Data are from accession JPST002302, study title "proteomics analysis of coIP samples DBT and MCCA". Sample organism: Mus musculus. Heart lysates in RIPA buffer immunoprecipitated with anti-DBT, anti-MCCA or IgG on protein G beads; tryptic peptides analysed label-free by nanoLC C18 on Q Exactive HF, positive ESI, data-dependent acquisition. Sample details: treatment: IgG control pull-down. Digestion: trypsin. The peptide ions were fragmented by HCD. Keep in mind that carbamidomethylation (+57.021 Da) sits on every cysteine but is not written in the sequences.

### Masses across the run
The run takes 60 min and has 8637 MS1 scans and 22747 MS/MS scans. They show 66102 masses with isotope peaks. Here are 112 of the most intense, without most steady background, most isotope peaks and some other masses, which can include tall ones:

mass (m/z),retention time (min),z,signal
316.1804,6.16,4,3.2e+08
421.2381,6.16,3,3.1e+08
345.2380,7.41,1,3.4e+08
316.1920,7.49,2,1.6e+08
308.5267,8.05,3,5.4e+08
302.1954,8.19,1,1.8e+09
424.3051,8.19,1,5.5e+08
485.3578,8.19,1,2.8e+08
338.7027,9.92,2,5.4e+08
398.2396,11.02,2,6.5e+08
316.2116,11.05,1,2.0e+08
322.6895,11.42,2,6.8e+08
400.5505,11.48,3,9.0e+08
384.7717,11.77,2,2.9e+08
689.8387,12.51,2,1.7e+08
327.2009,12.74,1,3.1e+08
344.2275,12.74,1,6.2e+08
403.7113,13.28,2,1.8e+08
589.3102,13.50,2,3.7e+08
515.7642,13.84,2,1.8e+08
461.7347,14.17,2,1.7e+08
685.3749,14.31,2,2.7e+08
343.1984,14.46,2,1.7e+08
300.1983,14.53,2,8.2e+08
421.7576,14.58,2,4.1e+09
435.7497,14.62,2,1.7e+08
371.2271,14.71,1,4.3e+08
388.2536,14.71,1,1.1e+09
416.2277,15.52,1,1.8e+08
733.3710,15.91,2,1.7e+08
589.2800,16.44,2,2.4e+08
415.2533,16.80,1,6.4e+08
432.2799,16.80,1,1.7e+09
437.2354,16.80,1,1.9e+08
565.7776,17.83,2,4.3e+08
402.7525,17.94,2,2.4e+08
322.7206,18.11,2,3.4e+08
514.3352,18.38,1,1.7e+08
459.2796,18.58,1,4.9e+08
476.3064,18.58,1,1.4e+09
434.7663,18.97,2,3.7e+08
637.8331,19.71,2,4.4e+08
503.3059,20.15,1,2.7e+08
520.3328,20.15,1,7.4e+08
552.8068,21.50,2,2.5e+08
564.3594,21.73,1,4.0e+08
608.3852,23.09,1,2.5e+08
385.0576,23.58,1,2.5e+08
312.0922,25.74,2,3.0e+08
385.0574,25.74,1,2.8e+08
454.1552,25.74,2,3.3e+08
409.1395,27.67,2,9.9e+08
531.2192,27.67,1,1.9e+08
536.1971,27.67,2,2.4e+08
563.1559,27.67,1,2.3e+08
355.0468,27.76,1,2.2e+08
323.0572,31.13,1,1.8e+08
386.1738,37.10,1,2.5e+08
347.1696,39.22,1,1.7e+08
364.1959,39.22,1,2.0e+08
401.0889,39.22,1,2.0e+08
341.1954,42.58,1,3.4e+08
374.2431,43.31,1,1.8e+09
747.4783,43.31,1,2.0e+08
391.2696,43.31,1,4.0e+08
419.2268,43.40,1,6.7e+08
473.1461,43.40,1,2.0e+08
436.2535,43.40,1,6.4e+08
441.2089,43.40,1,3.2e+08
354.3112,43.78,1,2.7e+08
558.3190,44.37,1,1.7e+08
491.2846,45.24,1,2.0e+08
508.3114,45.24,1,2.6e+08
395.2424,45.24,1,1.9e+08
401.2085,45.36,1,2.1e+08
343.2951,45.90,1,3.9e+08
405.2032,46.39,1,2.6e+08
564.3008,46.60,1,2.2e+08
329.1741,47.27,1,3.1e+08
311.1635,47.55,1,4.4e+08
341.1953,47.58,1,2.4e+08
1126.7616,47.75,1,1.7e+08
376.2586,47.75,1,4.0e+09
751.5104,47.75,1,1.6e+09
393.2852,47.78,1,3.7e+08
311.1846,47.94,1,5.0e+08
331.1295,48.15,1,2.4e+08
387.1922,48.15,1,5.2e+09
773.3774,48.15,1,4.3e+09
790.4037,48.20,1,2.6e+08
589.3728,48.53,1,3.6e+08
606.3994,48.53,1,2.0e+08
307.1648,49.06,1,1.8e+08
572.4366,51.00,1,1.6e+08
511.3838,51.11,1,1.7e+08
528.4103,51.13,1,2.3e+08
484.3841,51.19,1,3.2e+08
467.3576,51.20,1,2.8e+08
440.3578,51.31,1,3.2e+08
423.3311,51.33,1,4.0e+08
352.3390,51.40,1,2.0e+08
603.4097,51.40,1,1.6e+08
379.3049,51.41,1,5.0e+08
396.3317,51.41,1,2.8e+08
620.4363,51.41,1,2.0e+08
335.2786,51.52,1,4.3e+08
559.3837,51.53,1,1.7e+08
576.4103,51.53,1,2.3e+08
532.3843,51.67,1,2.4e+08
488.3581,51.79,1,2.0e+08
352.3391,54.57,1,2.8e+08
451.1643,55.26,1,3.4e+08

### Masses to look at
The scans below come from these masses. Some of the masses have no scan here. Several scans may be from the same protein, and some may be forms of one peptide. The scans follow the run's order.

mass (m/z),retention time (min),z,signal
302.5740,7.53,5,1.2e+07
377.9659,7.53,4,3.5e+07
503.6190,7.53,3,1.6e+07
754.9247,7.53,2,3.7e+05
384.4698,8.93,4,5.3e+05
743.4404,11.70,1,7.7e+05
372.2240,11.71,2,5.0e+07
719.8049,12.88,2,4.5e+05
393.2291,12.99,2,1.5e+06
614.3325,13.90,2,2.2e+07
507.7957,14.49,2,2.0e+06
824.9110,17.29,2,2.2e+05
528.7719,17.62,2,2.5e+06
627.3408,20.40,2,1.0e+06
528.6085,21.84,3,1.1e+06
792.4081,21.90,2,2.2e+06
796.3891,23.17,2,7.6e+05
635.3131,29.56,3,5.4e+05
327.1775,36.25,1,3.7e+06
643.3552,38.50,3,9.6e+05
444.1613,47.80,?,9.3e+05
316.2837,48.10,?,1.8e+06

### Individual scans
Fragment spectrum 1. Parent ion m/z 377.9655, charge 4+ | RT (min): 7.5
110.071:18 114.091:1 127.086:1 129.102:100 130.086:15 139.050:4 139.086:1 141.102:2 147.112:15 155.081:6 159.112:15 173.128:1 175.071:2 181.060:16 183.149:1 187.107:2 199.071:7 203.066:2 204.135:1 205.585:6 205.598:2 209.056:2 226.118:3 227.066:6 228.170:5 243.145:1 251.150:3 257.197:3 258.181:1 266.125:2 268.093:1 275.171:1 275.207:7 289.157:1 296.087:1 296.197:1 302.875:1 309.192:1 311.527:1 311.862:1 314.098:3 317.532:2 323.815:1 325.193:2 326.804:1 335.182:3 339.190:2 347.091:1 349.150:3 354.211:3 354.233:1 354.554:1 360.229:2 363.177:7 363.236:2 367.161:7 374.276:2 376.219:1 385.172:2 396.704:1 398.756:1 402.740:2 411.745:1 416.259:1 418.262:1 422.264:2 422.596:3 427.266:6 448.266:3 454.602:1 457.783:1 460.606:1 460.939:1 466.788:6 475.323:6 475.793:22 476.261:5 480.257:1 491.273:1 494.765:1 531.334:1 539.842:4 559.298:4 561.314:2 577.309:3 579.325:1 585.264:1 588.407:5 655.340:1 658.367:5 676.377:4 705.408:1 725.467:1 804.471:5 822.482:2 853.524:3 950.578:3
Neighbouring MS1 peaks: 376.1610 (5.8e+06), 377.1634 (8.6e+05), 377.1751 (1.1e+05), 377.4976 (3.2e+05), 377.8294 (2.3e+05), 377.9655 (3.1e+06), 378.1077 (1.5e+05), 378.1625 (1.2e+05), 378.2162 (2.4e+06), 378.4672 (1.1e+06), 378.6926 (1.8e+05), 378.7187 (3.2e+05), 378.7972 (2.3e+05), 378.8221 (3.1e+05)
Candidate sequences:
1) EDSVKPGAHLTVKK (99%)
Peak identities: 129.10 is y1-H2O; 475.79 is y9 2+; 110.07 is imm H; 147.11 is y1; 159.11 is y4 3+; 130.09 is y1-NH3; 275.21 is y2; 363.18 is int. PGAH; 227.07 is b2-H2O; 427.27 is y8 2+; 475.32 is y4; 466.79 is y9-H2O 2+; 588.41 is y5; 476.26 is int. PGAHL; 539.84 is y10 2+; 577.31 is int. PGAHLT; 853.52 is y8; 257.20 is y2-H2O; 314.10 is b3-H2O; 226.12 is int. PGA; 950.58 is y9; 354.21 is int. KPGA; 266.13 is int. GAH; 363.24 is y6 2+; 374.28 is y3; 317.53 is y9 3+; 360.23 is y10 3+; 422.26 is y12 3+; 725.47 is y6; 398.76 is y7 2+; 460.94 is y13 3+ iso1; 258.18 is y2-NH3; 354.23 is y6-H2O 2+; 418.26 is y8-H2O 2+; 460.61 is y13 3+

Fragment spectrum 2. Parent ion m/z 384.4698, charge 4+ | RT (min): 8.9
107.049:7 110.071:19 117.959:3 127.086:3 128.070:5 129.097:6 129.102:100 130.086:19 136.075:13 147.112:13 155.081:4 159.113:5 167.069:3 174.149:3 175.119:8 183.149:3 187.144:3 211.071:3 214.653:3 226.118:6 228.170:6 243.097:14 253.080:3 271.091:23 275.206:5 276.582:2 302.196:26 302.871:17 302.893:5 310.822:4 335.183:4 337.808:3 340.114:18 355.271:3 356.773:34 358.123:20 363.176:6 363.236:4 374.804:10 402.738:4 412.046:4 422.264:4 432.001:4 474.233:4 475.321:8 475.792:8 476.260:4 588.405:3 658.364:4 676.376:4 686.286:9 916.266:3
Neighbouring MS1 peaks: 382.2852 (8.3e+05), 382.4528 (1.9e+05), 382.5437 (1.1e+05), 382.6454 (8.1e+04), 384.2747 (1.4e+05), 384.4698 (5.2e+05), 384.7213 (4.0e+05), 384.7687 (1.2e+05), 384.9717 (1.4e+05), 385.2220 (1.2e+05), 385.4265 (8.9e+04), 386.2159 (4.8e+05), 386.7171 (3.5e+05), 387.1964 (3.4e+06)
Relative to scan 1, the neutral mass is about 26.02 Da heavier. Shared peaks include scan 1's y1, y2, y4, y4 3+, y5, y6 2+, y9 2+ and y12 3+.
Candidate sequences:
1) (+26)-EDSVKPGAHLTVKK (85%)
Peak identities: 129.10 is y1-H2O; 271.09 is b2; 358.12 is b3; 130.09 is y1-NH3; 110.07 is imm H; 340.11 is b3-H2O; 243.10 is a2; 147.11 is y1; 475.32 is y4; 475.79 is y9 2+; 363.18 is int. PGAH; 226.12 is int. PGA; 275.21 is y2; 159.11 is y4 3+; 128.07 is a1; 422.26 is y12 3+; 476.26 is int. PGAHL; 363.24 is y6 2+; 474.23 is b9 2+; 253.08 is b2-H2O; 588.41 is y5

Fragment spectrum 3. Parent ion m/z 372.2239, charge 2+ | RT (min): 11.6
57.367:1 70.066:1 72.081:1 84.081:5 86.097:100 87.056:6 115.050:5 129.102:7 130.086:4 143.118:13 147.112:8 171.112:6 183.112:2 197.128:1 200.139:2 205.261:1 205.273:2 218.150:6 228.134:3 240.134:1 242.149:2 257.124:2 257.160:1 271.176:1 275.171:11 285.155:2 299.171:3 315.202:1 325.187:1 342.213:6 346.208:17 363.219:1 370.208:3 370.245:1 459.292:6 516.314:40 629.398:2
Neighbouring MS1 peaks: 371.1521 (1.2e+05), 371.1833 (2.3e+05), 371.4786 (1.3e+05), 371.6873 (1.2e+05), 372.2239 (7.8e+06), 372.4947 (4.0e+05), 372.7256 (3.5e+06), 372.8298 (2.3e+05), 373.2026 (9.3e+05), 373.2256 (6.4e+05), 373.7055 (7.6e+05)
Candidate sequences:
1) GGLGLAGAK (99%)
Peak identities: 86.10 is imm L/I; 516.31 is y6; 346.21 is y4; 143.12 is int. GL-CO; 275.17 is y3; 147.11 is y1; 129.10 is y1-H2O; 171.11 is int. GL; 87.06 is a2; 459.29 is y5; 218.15 is y2; 115.05 is b2; 84.08 is imm K-NH3; 130.09 is y1-NH3; 228.13 is b3; 299.17 is int. GLAG; 200.14 is a3; 242.15 is int. GLA; 629.40 is y7; 285.16 is b4; 257.16 is y3-H2O; 363.22 is parent-H2O 2+; 315.20 is y7 2+

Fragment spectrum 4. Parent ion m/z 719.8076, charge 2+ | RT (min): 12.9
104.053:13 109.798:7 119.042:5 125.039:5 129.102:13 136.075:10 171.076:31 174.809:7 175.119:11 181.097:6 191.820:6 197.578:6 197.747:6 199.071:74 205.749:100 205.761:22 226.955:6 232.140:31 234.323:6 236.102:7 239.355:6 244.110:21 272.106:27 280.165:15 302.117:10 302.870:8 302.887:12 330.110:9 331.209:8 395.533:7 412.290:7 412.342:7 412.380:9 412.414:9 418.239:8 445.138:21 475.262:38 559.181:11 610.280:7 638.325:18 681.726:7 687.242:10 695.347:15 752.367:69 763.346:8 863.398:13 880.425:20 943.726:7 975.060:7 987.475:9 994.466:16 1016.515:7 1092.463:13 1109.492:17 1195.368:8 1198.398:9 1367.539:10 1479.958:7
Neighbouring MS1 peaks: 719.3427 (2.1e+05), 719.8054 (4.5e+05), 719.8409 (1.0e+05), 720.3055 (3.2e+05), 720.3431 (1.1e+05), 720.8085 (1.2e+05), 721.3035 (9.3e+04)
Candidate sequences:
1) (+26)-DGMDNQGGYGSVGR (90%)
Peak identities: 199.07 is b2; 752.37 is y8; 475.26 is y5; 232.14 is y2; 171.08 is a2; 445.14 is b4; 880.43 is y9; 638.33 is y6; 1109.49 is y11; 994.47 is y10; 695.35 is y7; 863.40 is y9-NH3; 1092.46 is y11-NH3; 104.05 is imm M; 175.12 is y1; 559.18 is b5; 136.08 is imm Y; 687.24 is b6; 302.12 is a3; 330.11 is b3; 331.21 is y3; 418.24 is y4

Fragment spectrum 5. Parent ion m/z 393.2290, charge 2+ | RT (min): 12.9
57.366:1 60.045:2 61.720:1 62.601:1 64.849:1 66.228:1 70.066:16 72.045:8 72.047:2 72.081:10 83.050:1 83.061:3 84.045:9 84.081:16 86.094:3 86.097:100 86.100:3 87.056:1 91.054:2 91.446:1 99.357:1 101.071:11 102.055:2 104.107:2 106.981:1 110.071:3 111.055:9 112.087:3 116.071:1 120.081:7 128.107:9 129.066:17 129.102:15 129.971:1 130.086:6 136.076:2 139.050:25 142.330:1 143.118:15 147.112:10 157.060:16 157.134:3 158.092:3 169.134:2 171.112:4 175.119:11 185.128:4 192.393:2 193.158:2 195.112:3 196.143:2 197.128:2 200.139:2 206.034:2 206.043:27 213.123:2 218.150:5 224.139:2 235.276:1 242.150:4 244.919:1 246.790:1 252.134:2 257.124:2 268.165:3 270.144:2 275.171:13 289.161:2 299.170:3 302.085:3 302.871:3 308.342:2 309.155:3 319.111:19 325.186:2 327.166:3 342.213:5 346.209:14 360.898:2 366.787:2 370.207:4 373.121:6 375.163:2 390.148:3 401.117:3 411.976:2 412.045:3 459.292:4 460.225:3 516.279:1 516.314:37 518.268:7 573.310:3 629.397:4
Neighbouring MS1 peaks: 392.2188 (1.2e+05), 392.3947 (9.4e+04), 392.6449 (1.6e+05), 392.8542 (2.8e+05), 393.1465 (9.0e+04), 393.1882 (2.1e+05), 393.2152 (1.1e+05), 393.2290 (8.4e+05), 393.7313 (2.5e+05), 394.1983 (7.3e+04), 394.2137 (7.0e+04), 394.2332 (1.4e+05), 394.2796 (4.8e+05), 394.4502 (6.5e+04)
Relative to scan 3, the neutral mass is about 42.01 Da heavier. The peaks in common include that scan's y1, y2, y3, y4, y5, y6 and y7. Shifted by that mass: that scan's b2 to 157.06, b3 to 270.14, b4 to 327.17.
Candidate sequences:
1) (ac)-GGLGLAGAK (80%)
Peak identities: 86.10 is imm L/I; 516.31 is y6; 139.05 is b2-H2O; 129.07 is a2; 84.08 is imm K-NH3; 157.06 is b2; 129.10 is y1-H2O; 143.12 is int. GL-CO; 346.21 is y4; 275.17 is y3; 147.11 is y1; 72.05 is a1; 130.09 is y1-NH3; 218.15 is y2; 629.40 is y7; 242.15 is a3; 185.13 is int. LA; 459.29 is y5; 171.11 is int. GL; 299.17 is a4; 309.16 is b4-H2O; 327.17 is b4; 157.13 is int. LA-CO; 270.14 is b3; 252.13 is b3-H2O; 200.14 is y2-H2O

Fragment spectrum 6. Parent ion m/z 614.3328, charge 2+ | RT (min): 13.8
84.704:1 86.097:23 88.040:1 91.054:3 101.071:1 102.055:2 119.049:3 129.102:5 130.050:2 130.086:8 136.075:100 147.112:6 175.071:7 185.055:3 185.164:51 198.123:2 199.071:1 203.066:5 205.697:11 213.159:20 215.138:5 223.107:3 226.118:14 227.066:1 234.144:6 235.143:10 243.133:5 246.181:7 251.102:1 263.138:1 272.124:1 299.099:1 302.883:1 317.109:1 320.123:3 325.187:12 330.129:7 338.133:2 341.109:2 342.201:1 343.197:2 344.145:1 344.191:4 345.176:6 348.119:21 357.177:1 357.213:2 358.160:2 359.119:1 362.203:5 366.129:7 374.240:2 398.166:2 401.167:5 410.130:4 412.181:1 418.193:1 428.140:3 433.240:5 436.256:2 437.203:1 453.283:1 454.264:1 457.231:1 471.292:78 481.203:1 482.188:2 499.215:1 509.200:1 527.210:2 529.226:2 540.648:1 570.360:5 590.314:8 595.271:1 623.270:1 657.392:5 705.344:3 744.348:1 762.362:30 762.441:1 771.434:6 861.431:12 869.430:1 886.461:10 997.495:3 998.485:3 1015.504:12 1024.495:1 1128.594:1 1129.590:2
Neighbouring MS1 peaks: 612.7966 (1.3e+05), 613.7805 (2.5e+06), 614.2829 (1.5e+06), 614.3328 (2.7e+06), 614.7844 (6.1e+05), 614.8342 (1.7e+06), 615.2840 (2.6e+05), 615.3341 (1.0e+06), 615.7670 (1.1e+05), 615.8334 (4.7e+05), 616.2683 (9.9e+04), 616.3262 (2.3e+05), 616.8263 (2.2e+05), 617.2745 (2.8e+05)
Candidate sequences:
1) VLEDNSVPQVK (99%)
Peak identities: 471.29 is y4; 185.16 is a2; 86.10 is imm L/I; 213.16 is b2; 325.19 is int. VPQ; 1015.50 is y9; 886.46 is y8; 130.09 is y1-NH3; 246.18 is y2; 147.11 is y1; 771.43 is y7; 129.10 is y1-H2O; 657.39 is y6; 570.36 is y5; 998.49 is y9-NH3; 997.50 is y9-H2O; 102.06 is imm E; 358.16 is int. LED; 374.24 is y3; 357.21 is y3-NH3; 341.11 is int. EDN-H2O; 1129.59 is y10 iso1; 1128.59 is y10; 299.10 is int. DNS-H2O; 453.28 is y4-H2O; 454.26 is y4-NH3; 88.04 is imm D; 869.43 is y8-NH3; 101.07 is imm Q; 359.12 is int. EDN; 342.20 is b3; 457.23 is b4; 317.11 is int. DNS

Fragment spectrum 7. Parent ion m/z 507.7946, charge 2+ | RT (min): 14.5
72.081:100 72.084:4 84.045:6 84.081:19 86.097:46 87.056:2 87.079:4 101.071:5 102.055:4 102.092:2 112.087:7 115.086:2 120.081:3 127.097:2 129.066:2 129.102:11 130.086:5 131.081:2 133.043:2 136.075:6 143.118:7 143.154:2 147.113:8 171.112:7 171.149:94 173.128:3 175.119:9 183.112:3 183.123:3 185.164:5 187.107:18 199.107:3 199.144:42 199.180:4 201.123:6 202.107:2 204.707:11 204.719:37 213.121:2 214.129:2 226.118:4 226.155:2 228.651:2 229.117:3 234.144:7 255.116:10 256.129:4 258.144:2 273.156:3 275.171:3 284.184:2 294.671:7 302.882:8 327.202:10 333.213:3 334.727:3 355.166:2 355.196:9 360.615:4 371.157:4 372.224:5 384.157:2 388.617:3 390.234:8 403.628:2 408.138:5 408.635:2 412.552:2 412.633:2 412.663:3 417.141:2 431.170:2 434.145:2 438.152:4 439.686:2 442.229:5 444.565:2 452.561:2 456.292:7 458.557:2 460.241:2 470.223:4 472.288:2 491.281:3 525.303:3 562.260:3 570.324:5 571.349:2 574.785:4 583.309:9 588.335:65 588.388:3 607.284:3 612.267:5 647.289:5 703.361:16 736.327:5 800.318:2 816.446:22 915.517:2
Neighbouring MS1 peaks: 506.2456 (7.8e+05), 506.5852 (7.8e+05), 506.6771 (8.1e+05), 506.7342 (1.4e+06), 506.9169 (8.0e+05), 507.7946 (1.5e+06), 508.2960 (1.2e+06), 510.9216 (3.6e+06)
Candidate sequences:
1) VVLDPTGVSK (99%)
Peak identities: 72.08 is imm V; 171.15 is a2; 588.34 is y6; 86.10 is imm L/I; 199.14 is b2; 816.45 is y8; 84.08 is imm K-NH3; 187.11 is int. VS; 703.36 is y7; 129.10 is y1-H2O; 355.20 is int. PTGV; 147.11 is y1; 390.23 is y4; 171.11 is int. PT-CO; 234.14 is y2; 294.67 is y6 2+; 201.12 is int. LD-CO; 570.32 is y6-H2O; 442.23 is int. PTGVS; 130.09 is y1-NH3; 372.22 is y4-H2O; 371.16 is int. DPTG; 256.13 is int. PTG; 333.21 is y3; 199.11 is int. PT; 491.28 is y5; 229.12 is int. LD; 915.52 is y9; 258.14 is int. TGV

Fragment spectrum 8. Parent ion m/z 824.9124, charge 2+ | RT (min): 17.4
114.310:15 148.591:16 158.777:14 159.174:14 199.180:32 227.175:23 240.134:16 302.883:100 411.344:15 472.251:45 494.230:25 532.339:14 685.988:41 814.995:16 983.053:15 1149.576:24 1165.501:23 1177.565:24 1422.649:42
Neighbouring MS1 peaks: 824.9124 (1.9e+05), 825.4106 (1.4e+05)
Candidate sequences:
1) LIASVADDEAAVPNNK + a sodium ion in place of a proton (+21.982 Da) (site open) (40%)
Peak identities: 472.25 is y4; 1422.65 is y14; 199.18 is a2; 1149.58 is a12; 1177.57 is b12; 227.18 is b2; 1165.50 is y11

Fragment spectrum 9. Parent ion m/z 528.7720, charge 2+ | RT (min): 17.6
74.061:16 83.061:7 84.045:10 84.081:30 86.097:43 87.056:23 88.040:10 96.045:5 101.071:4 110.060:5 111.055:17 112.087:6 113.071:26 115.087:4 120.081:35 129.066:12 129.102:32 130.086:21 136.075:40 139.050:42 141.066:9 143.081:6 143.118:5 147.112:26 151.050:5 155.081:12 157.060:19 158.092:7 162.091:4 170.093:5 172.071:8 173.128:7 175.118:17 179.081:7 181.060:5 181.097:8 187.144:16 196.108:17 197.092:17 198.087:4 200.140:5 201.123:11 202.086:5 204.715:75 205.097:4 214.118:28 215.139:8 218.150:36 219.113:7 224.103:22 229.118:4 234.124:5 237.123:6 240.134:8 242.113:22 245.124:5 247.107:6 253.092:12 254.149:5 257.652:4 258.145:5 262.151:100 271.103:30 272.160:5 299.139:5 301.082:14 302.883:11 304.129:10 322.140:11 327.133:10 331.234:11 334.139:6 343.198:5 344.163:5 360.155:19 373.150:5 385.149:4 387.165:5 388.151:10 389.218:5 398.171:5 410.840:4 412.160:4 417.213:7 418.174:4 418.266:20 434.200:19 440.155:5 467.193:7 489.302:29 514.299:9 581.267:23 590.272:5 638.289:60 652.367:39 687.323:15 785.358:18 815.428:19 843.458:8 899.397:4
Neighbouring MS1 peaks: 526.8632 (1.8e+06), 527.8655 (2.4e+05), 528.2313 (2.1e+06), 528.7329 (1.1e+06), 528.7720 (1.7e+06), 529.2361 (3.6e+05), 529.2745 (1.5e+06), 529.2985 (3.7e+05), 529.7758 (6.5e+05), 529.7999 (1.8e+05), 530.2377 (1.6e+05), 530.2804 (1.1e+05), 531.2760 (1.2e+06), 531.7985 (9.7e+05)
Candidate sequences:
1) (+26)-NTYYASIAK (85%)
Peak identities: 86.10 is imm L/I; 136.08 is imm Y; 652.37 is y6; 218.15 is y2; 129.10 is y1-H2O; 84.08 is imm K-NH3; 489.30 is y5; 214.12 is a2; 147.11 is y1; 113.07 is a1; 87.06 is imm N; 224.10 is b2-H2O; 242.11 is b2; 130.09 is y1-NH3; 418.27 is y4; 815.43 is y7; 74.06 is imm T; 331.23 is y3; 322.14 is int. YAS; 201.12 is y2-NH3; 388.15 is b3-NH3; 304.13 is int. YAS-H2O; 141.07 is b1; 254.15 is int. ASI-H2O; 398.17 is int. YYA; 343.20 is int. ASIA; 200.14 is y2-H2O; 387.17 is b3-H2O; 272.16 is int. ASI

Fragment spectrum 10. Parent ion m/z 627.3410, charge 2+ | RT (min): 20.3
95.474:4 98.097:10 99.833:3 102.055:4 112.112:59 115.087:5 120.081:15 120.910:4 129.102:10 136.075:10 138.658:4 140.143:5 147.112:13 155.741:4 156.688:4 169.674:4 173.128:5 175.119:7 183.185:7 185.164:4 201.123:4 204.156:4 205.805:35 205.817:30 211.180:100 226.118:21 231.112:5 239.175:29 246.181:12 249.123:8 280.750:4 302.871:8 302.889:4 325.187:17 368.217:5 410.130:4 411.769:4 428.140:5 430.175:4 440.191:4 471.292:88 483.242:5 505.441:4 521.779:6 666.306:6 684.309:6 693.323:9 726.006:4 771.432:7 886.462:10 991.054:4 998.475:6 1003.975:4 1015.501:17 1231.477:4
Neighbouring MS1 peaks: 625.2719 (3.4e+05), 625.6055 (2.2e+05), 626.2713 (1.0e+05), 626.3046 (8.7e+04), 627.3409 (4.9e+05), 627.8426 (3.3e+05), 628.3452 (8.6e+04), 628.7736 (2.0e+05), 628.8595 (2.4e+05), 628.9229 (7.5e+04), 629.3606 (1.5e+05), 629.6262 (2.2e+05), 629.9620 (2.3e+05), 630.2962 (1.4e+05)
Against scan 6, the neutral mass is about 26.02 Da heavier. Shared peaks include that scan's y1, y2, y4, y7, y8 and y9. Moved by the same mass: scan 6's b2 to 239.18, b3 to 368.22, b4 to 483.24.
Candidate sequences:
1) (+26)-VLEDNSVPQVK (90%)
Peak identities: 211.18 is a2; 471.29 is y4; 239.18 is b2; 226.12 is int. PQ; 325.19 is int. VPQ; 1015.50 is y9; 147.11 is y1; 246.18 is y2; 98.10 is a1; 129.10 is y1-H2O; 886.46 is y8; 771.43 is y7; 666.31 is b6-H2O; 998.48 is y9-NH3; 684.31 is b6; 368.22 is b3; 483.24 is b4; 102.06 is imm E

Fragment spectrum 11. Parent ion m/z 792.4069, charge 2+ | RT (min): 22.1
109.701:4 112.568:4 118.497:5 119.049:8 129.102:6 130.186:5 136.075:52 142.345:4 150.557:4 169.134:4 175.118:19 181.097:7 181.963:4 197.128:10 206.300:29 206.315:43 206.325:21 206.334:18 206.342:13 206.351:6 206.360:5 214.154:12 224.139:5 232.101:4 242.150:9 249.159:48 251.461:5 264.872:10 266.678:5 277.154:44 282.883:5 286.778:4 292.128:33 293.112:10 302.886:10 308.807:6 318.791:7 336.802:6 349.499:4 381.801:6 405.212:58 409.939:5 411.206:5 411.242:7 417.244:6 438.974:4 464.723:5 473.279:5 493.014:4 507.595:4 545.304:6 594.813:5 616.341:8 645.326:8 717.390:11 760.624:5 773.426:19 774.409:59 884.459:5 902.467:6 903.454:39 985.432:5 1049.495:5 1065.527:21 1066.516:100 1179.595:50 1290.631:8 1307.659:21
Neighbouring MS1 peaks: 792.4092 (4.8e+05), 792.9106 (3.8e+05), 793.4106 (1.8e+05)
Candidate sequences:
1) IYQIYEGTAQIQ(deam)R (95%)
Peak identities: 1066.52 is y9; 774.41 is y7; 405.21 is b3; 136.08 is imm Y; 1179.60 is y10; 249.16 is a2; 277.15 is b2; 903.45 is y8; 292.13 is int. YQ; 1307.66 is y11; 175.12 is y1; 214.15 is int. QI-CO; 717.39 is y6; 293.11 is int. YE; 242.15 is int. QI; 616.34 is y5; 645.33 is y11-H2O 2+; 1290.63 is y11-NH3; 545.30 is y4; 417.24 is y3; 1049.50 is y9-NH3

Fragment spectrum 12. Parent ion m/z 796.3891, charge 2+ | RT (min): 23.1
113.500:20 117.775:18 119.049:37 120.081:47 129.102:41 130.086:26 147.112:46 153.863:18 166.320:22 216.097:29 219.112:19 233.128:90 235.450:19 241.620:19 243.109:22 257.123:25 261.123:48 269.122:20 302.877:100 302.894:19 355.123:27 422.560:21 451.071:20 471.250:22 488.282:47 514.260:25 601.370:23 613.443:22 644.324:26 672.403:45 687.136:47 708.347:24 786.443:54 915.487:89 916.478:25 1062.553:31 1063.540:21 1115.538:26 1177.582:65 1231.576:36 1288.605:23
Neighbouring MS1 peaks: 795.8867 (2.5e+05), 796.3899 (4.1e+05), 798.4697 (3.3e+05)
Candidate sequences:
1) ASQQDFENALNQVK (99%)
Peak identities: 915.49 is y8; 1177.58 is y10; 786.44 is y7; 120.08 is imm F; 488.28 is y4; 147.11 is y1; 672.40 is y6; 129.10 is y1-H2O; 1062.55 is y9; 216.10 is int. SQ; 644.32 is y11-H2O 2+; 130.09 is y1-NH3; 257.12 is int. QQ; 708.35 is y12-H2O 2+; 601.37 is y5; 1288.61 is y11-NH3; 471.25 is y4-NH3; 243.11 is int. NQ; 269.12 is b3-H2O

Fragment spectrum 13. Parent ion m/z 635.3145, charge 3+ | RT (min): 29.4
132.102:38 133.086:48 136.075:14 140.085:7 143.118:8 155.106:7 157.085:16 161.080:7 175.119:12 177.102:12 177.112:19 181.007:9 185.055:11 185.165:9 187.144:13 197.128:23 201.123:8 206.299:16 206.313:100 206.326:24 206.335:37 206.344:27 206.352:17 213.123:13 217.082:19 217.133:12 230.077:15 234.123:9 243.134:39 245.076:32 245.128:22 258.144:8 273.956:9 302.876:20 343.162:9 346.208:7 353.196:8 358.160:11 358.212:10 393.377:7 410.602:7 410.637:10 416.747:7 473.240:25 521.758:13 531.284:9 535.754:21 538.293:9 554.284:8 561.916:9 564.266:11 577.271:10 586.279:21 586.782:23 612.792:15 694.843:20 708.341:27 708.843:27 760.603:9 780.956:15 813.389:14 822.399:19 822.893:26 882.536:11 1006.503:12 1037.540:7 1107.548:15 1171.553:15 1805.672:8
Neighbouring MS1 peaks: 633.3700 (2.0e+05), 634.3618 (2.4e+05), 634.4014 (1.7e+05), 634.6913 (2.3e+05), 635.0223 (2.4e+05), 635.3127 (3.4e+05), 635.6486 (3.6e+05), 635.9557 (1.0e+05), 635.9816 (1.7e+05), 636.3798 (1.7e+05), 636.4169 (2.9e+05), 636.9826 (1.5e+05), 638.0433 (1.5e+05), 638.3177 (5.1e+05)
Candidate sequences:
1) KSM(ox)AASGNLGHTPFLDEL (40%)
Peak identities: 243.13 is y2-H2O; 132.10 is y1; 708.84 is b14 2+ iso1; 708.34 is b14 2+; 822.89 is b16 2+ iso1; 586.78 is b12 2+ iso1; 535.75 is b11 2+; 586.28 is b12 2+; 822.40 is b16 2+; 1107.55 is b12-CH4SO; 1171.55 is b12; 813.39 is b16-H2O 2+; 1006.50 is b11-CH4SO; 358.16 is y3-H2O; 577.27 is b12-H2O 2+

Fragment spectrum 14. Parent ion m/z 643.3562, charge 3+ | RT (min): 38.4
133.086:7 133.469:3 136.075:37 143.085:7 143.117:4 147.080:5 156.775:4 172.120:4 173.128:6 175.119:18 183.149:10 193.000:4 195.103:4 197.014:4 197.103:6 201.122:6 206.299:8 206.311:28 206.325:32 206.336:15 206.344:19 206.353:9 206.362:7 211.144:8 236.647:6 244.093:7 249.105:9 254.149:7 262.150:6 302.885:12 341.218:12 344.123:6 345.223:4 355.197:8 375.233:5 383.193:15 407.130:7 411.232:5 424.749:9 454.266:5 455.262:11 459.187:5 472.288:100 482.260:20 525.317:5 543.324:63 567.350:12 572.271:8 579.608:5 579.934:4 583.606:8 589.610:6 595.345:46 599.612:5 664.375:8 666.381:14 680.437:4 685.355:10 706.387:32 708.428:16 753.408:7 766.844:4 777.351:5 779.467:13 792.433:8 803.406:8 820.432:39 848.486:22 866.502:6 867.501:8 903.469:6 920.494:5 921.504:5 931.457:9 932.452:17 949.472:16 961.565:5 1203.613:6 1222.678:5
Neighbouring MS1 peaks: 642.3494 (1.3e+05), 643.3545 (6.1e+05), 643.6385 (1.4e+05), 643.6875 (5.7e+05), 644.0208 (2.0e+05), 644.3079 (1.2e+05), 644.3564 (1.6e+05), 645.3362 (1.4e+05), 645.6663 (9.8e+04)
Candidate sequences:
1) LPN(deam)GLVIASLENYAPLSR (95%)
Peak identities: 472.29 is y4; 543.32 is y5; 595.35 is b6; 820.43 is y7; 136.08 is imm Y; 706.39 is y6; 848.49 is b9-H2O; 482.26 is int. PN(deam)GLV; 175.12 is y1; 932.45 is y8-NH3; 949.47 is y8; 708.43 is b7; 383.19 is b4; 779.47 is b8; 567.35 is a6; 455.26 is y4-NH3; 183.15 is a2; 931.46 is y8-H2O; 355.20 is a4; 803.41 is y7-NH3; 211.14 is b2; 244.09 is int. EN; 262.15 is y2; 236.65 is y4 2+; 173.13 is int. SL-CO; 866.50 is b9; 201.12 is int. SL; 961.57 is b10-H2O; 375.23 is y3; 1222.68 is b12; 525.32 is y5-H2O; 680.44 is a7

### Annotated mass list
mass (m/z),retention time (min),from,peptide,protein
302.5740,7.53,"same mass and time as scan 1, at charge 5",EDSVKPGAHLTVKK,Hnrnpa3
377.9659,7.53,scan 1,EDSVKPGAHLTVKK,Hnrnpa3
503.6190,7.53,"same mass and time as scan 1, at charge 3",EDSVKPGAHLTVKK,Hnrnpa3
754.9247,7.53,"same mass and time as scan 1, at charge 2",EDSVKPGAHLTVKK,Hnrnpa3
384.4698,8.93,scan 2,(+26)-EDSVKPGAHLTVKK,Hnrnpa3
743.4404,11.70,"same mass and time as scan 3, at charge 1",GGLGLAGAK,Uqcrc2
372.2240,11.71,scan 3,GGLGLAGAK,Uqcrc2
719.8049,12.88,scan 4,(+26)-DGMDNQGGYGSVGR,Hnrnph3
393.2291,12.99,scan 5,(ac)-GGLGLAGAK (uncertain),"Uqcrc2, if the peptide is right"
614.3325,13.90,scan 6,VLEDNSVPQVK,Pdhb
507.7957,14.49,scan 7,VVLDPTGVSK,Trnau1ap
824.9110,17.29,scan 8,LIASVADDEAAVPNNK + a sodium ion in place of a proton (+21.982 Da) (site open) (only a guess),"Ldhb, if the peptide is right"
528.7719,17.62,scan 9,(+26)-NTYYASIAK,Acadm
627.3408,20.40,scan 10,(+26)-VLEDNSVPQVK,Pdhb
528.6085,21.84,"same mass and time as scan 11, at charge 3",IYQIYEGTAQIQ(deam)R,Acadm
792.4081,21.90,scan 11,IYQIYEGTAQIQ(deam)R,Acadm
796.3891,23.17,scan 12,ASQQDFENALNQVK,Eci2
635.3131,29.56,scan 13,KSM(ox)AASGNLGHTPFLDEL (only a guess),"Uqcrc2, if the peptide is right"
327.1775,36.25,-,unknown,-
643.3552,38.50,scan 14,LPN(deam)GLVIASLENYAPLSR,Uqcrc2
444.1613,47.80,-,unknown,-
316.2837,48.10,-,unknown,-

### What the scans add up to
- Scans 3 and 14: 2 peptides of Cytochrome b-c1 complex subunit 2, mitochondrial (Uqcrc2, Q9DB77). These scans cover residues 43-60 and 242-250 of its 453 residues. Scans 5 and 13 may belong here too.
- Scans 9 and 11: 2 peptides of Medium-chain specific acyl-CoA dehydrogenase, mitochondrial (Acadm, P45952). These scans cover residues 350-358 and 396-408 of its 421 residues.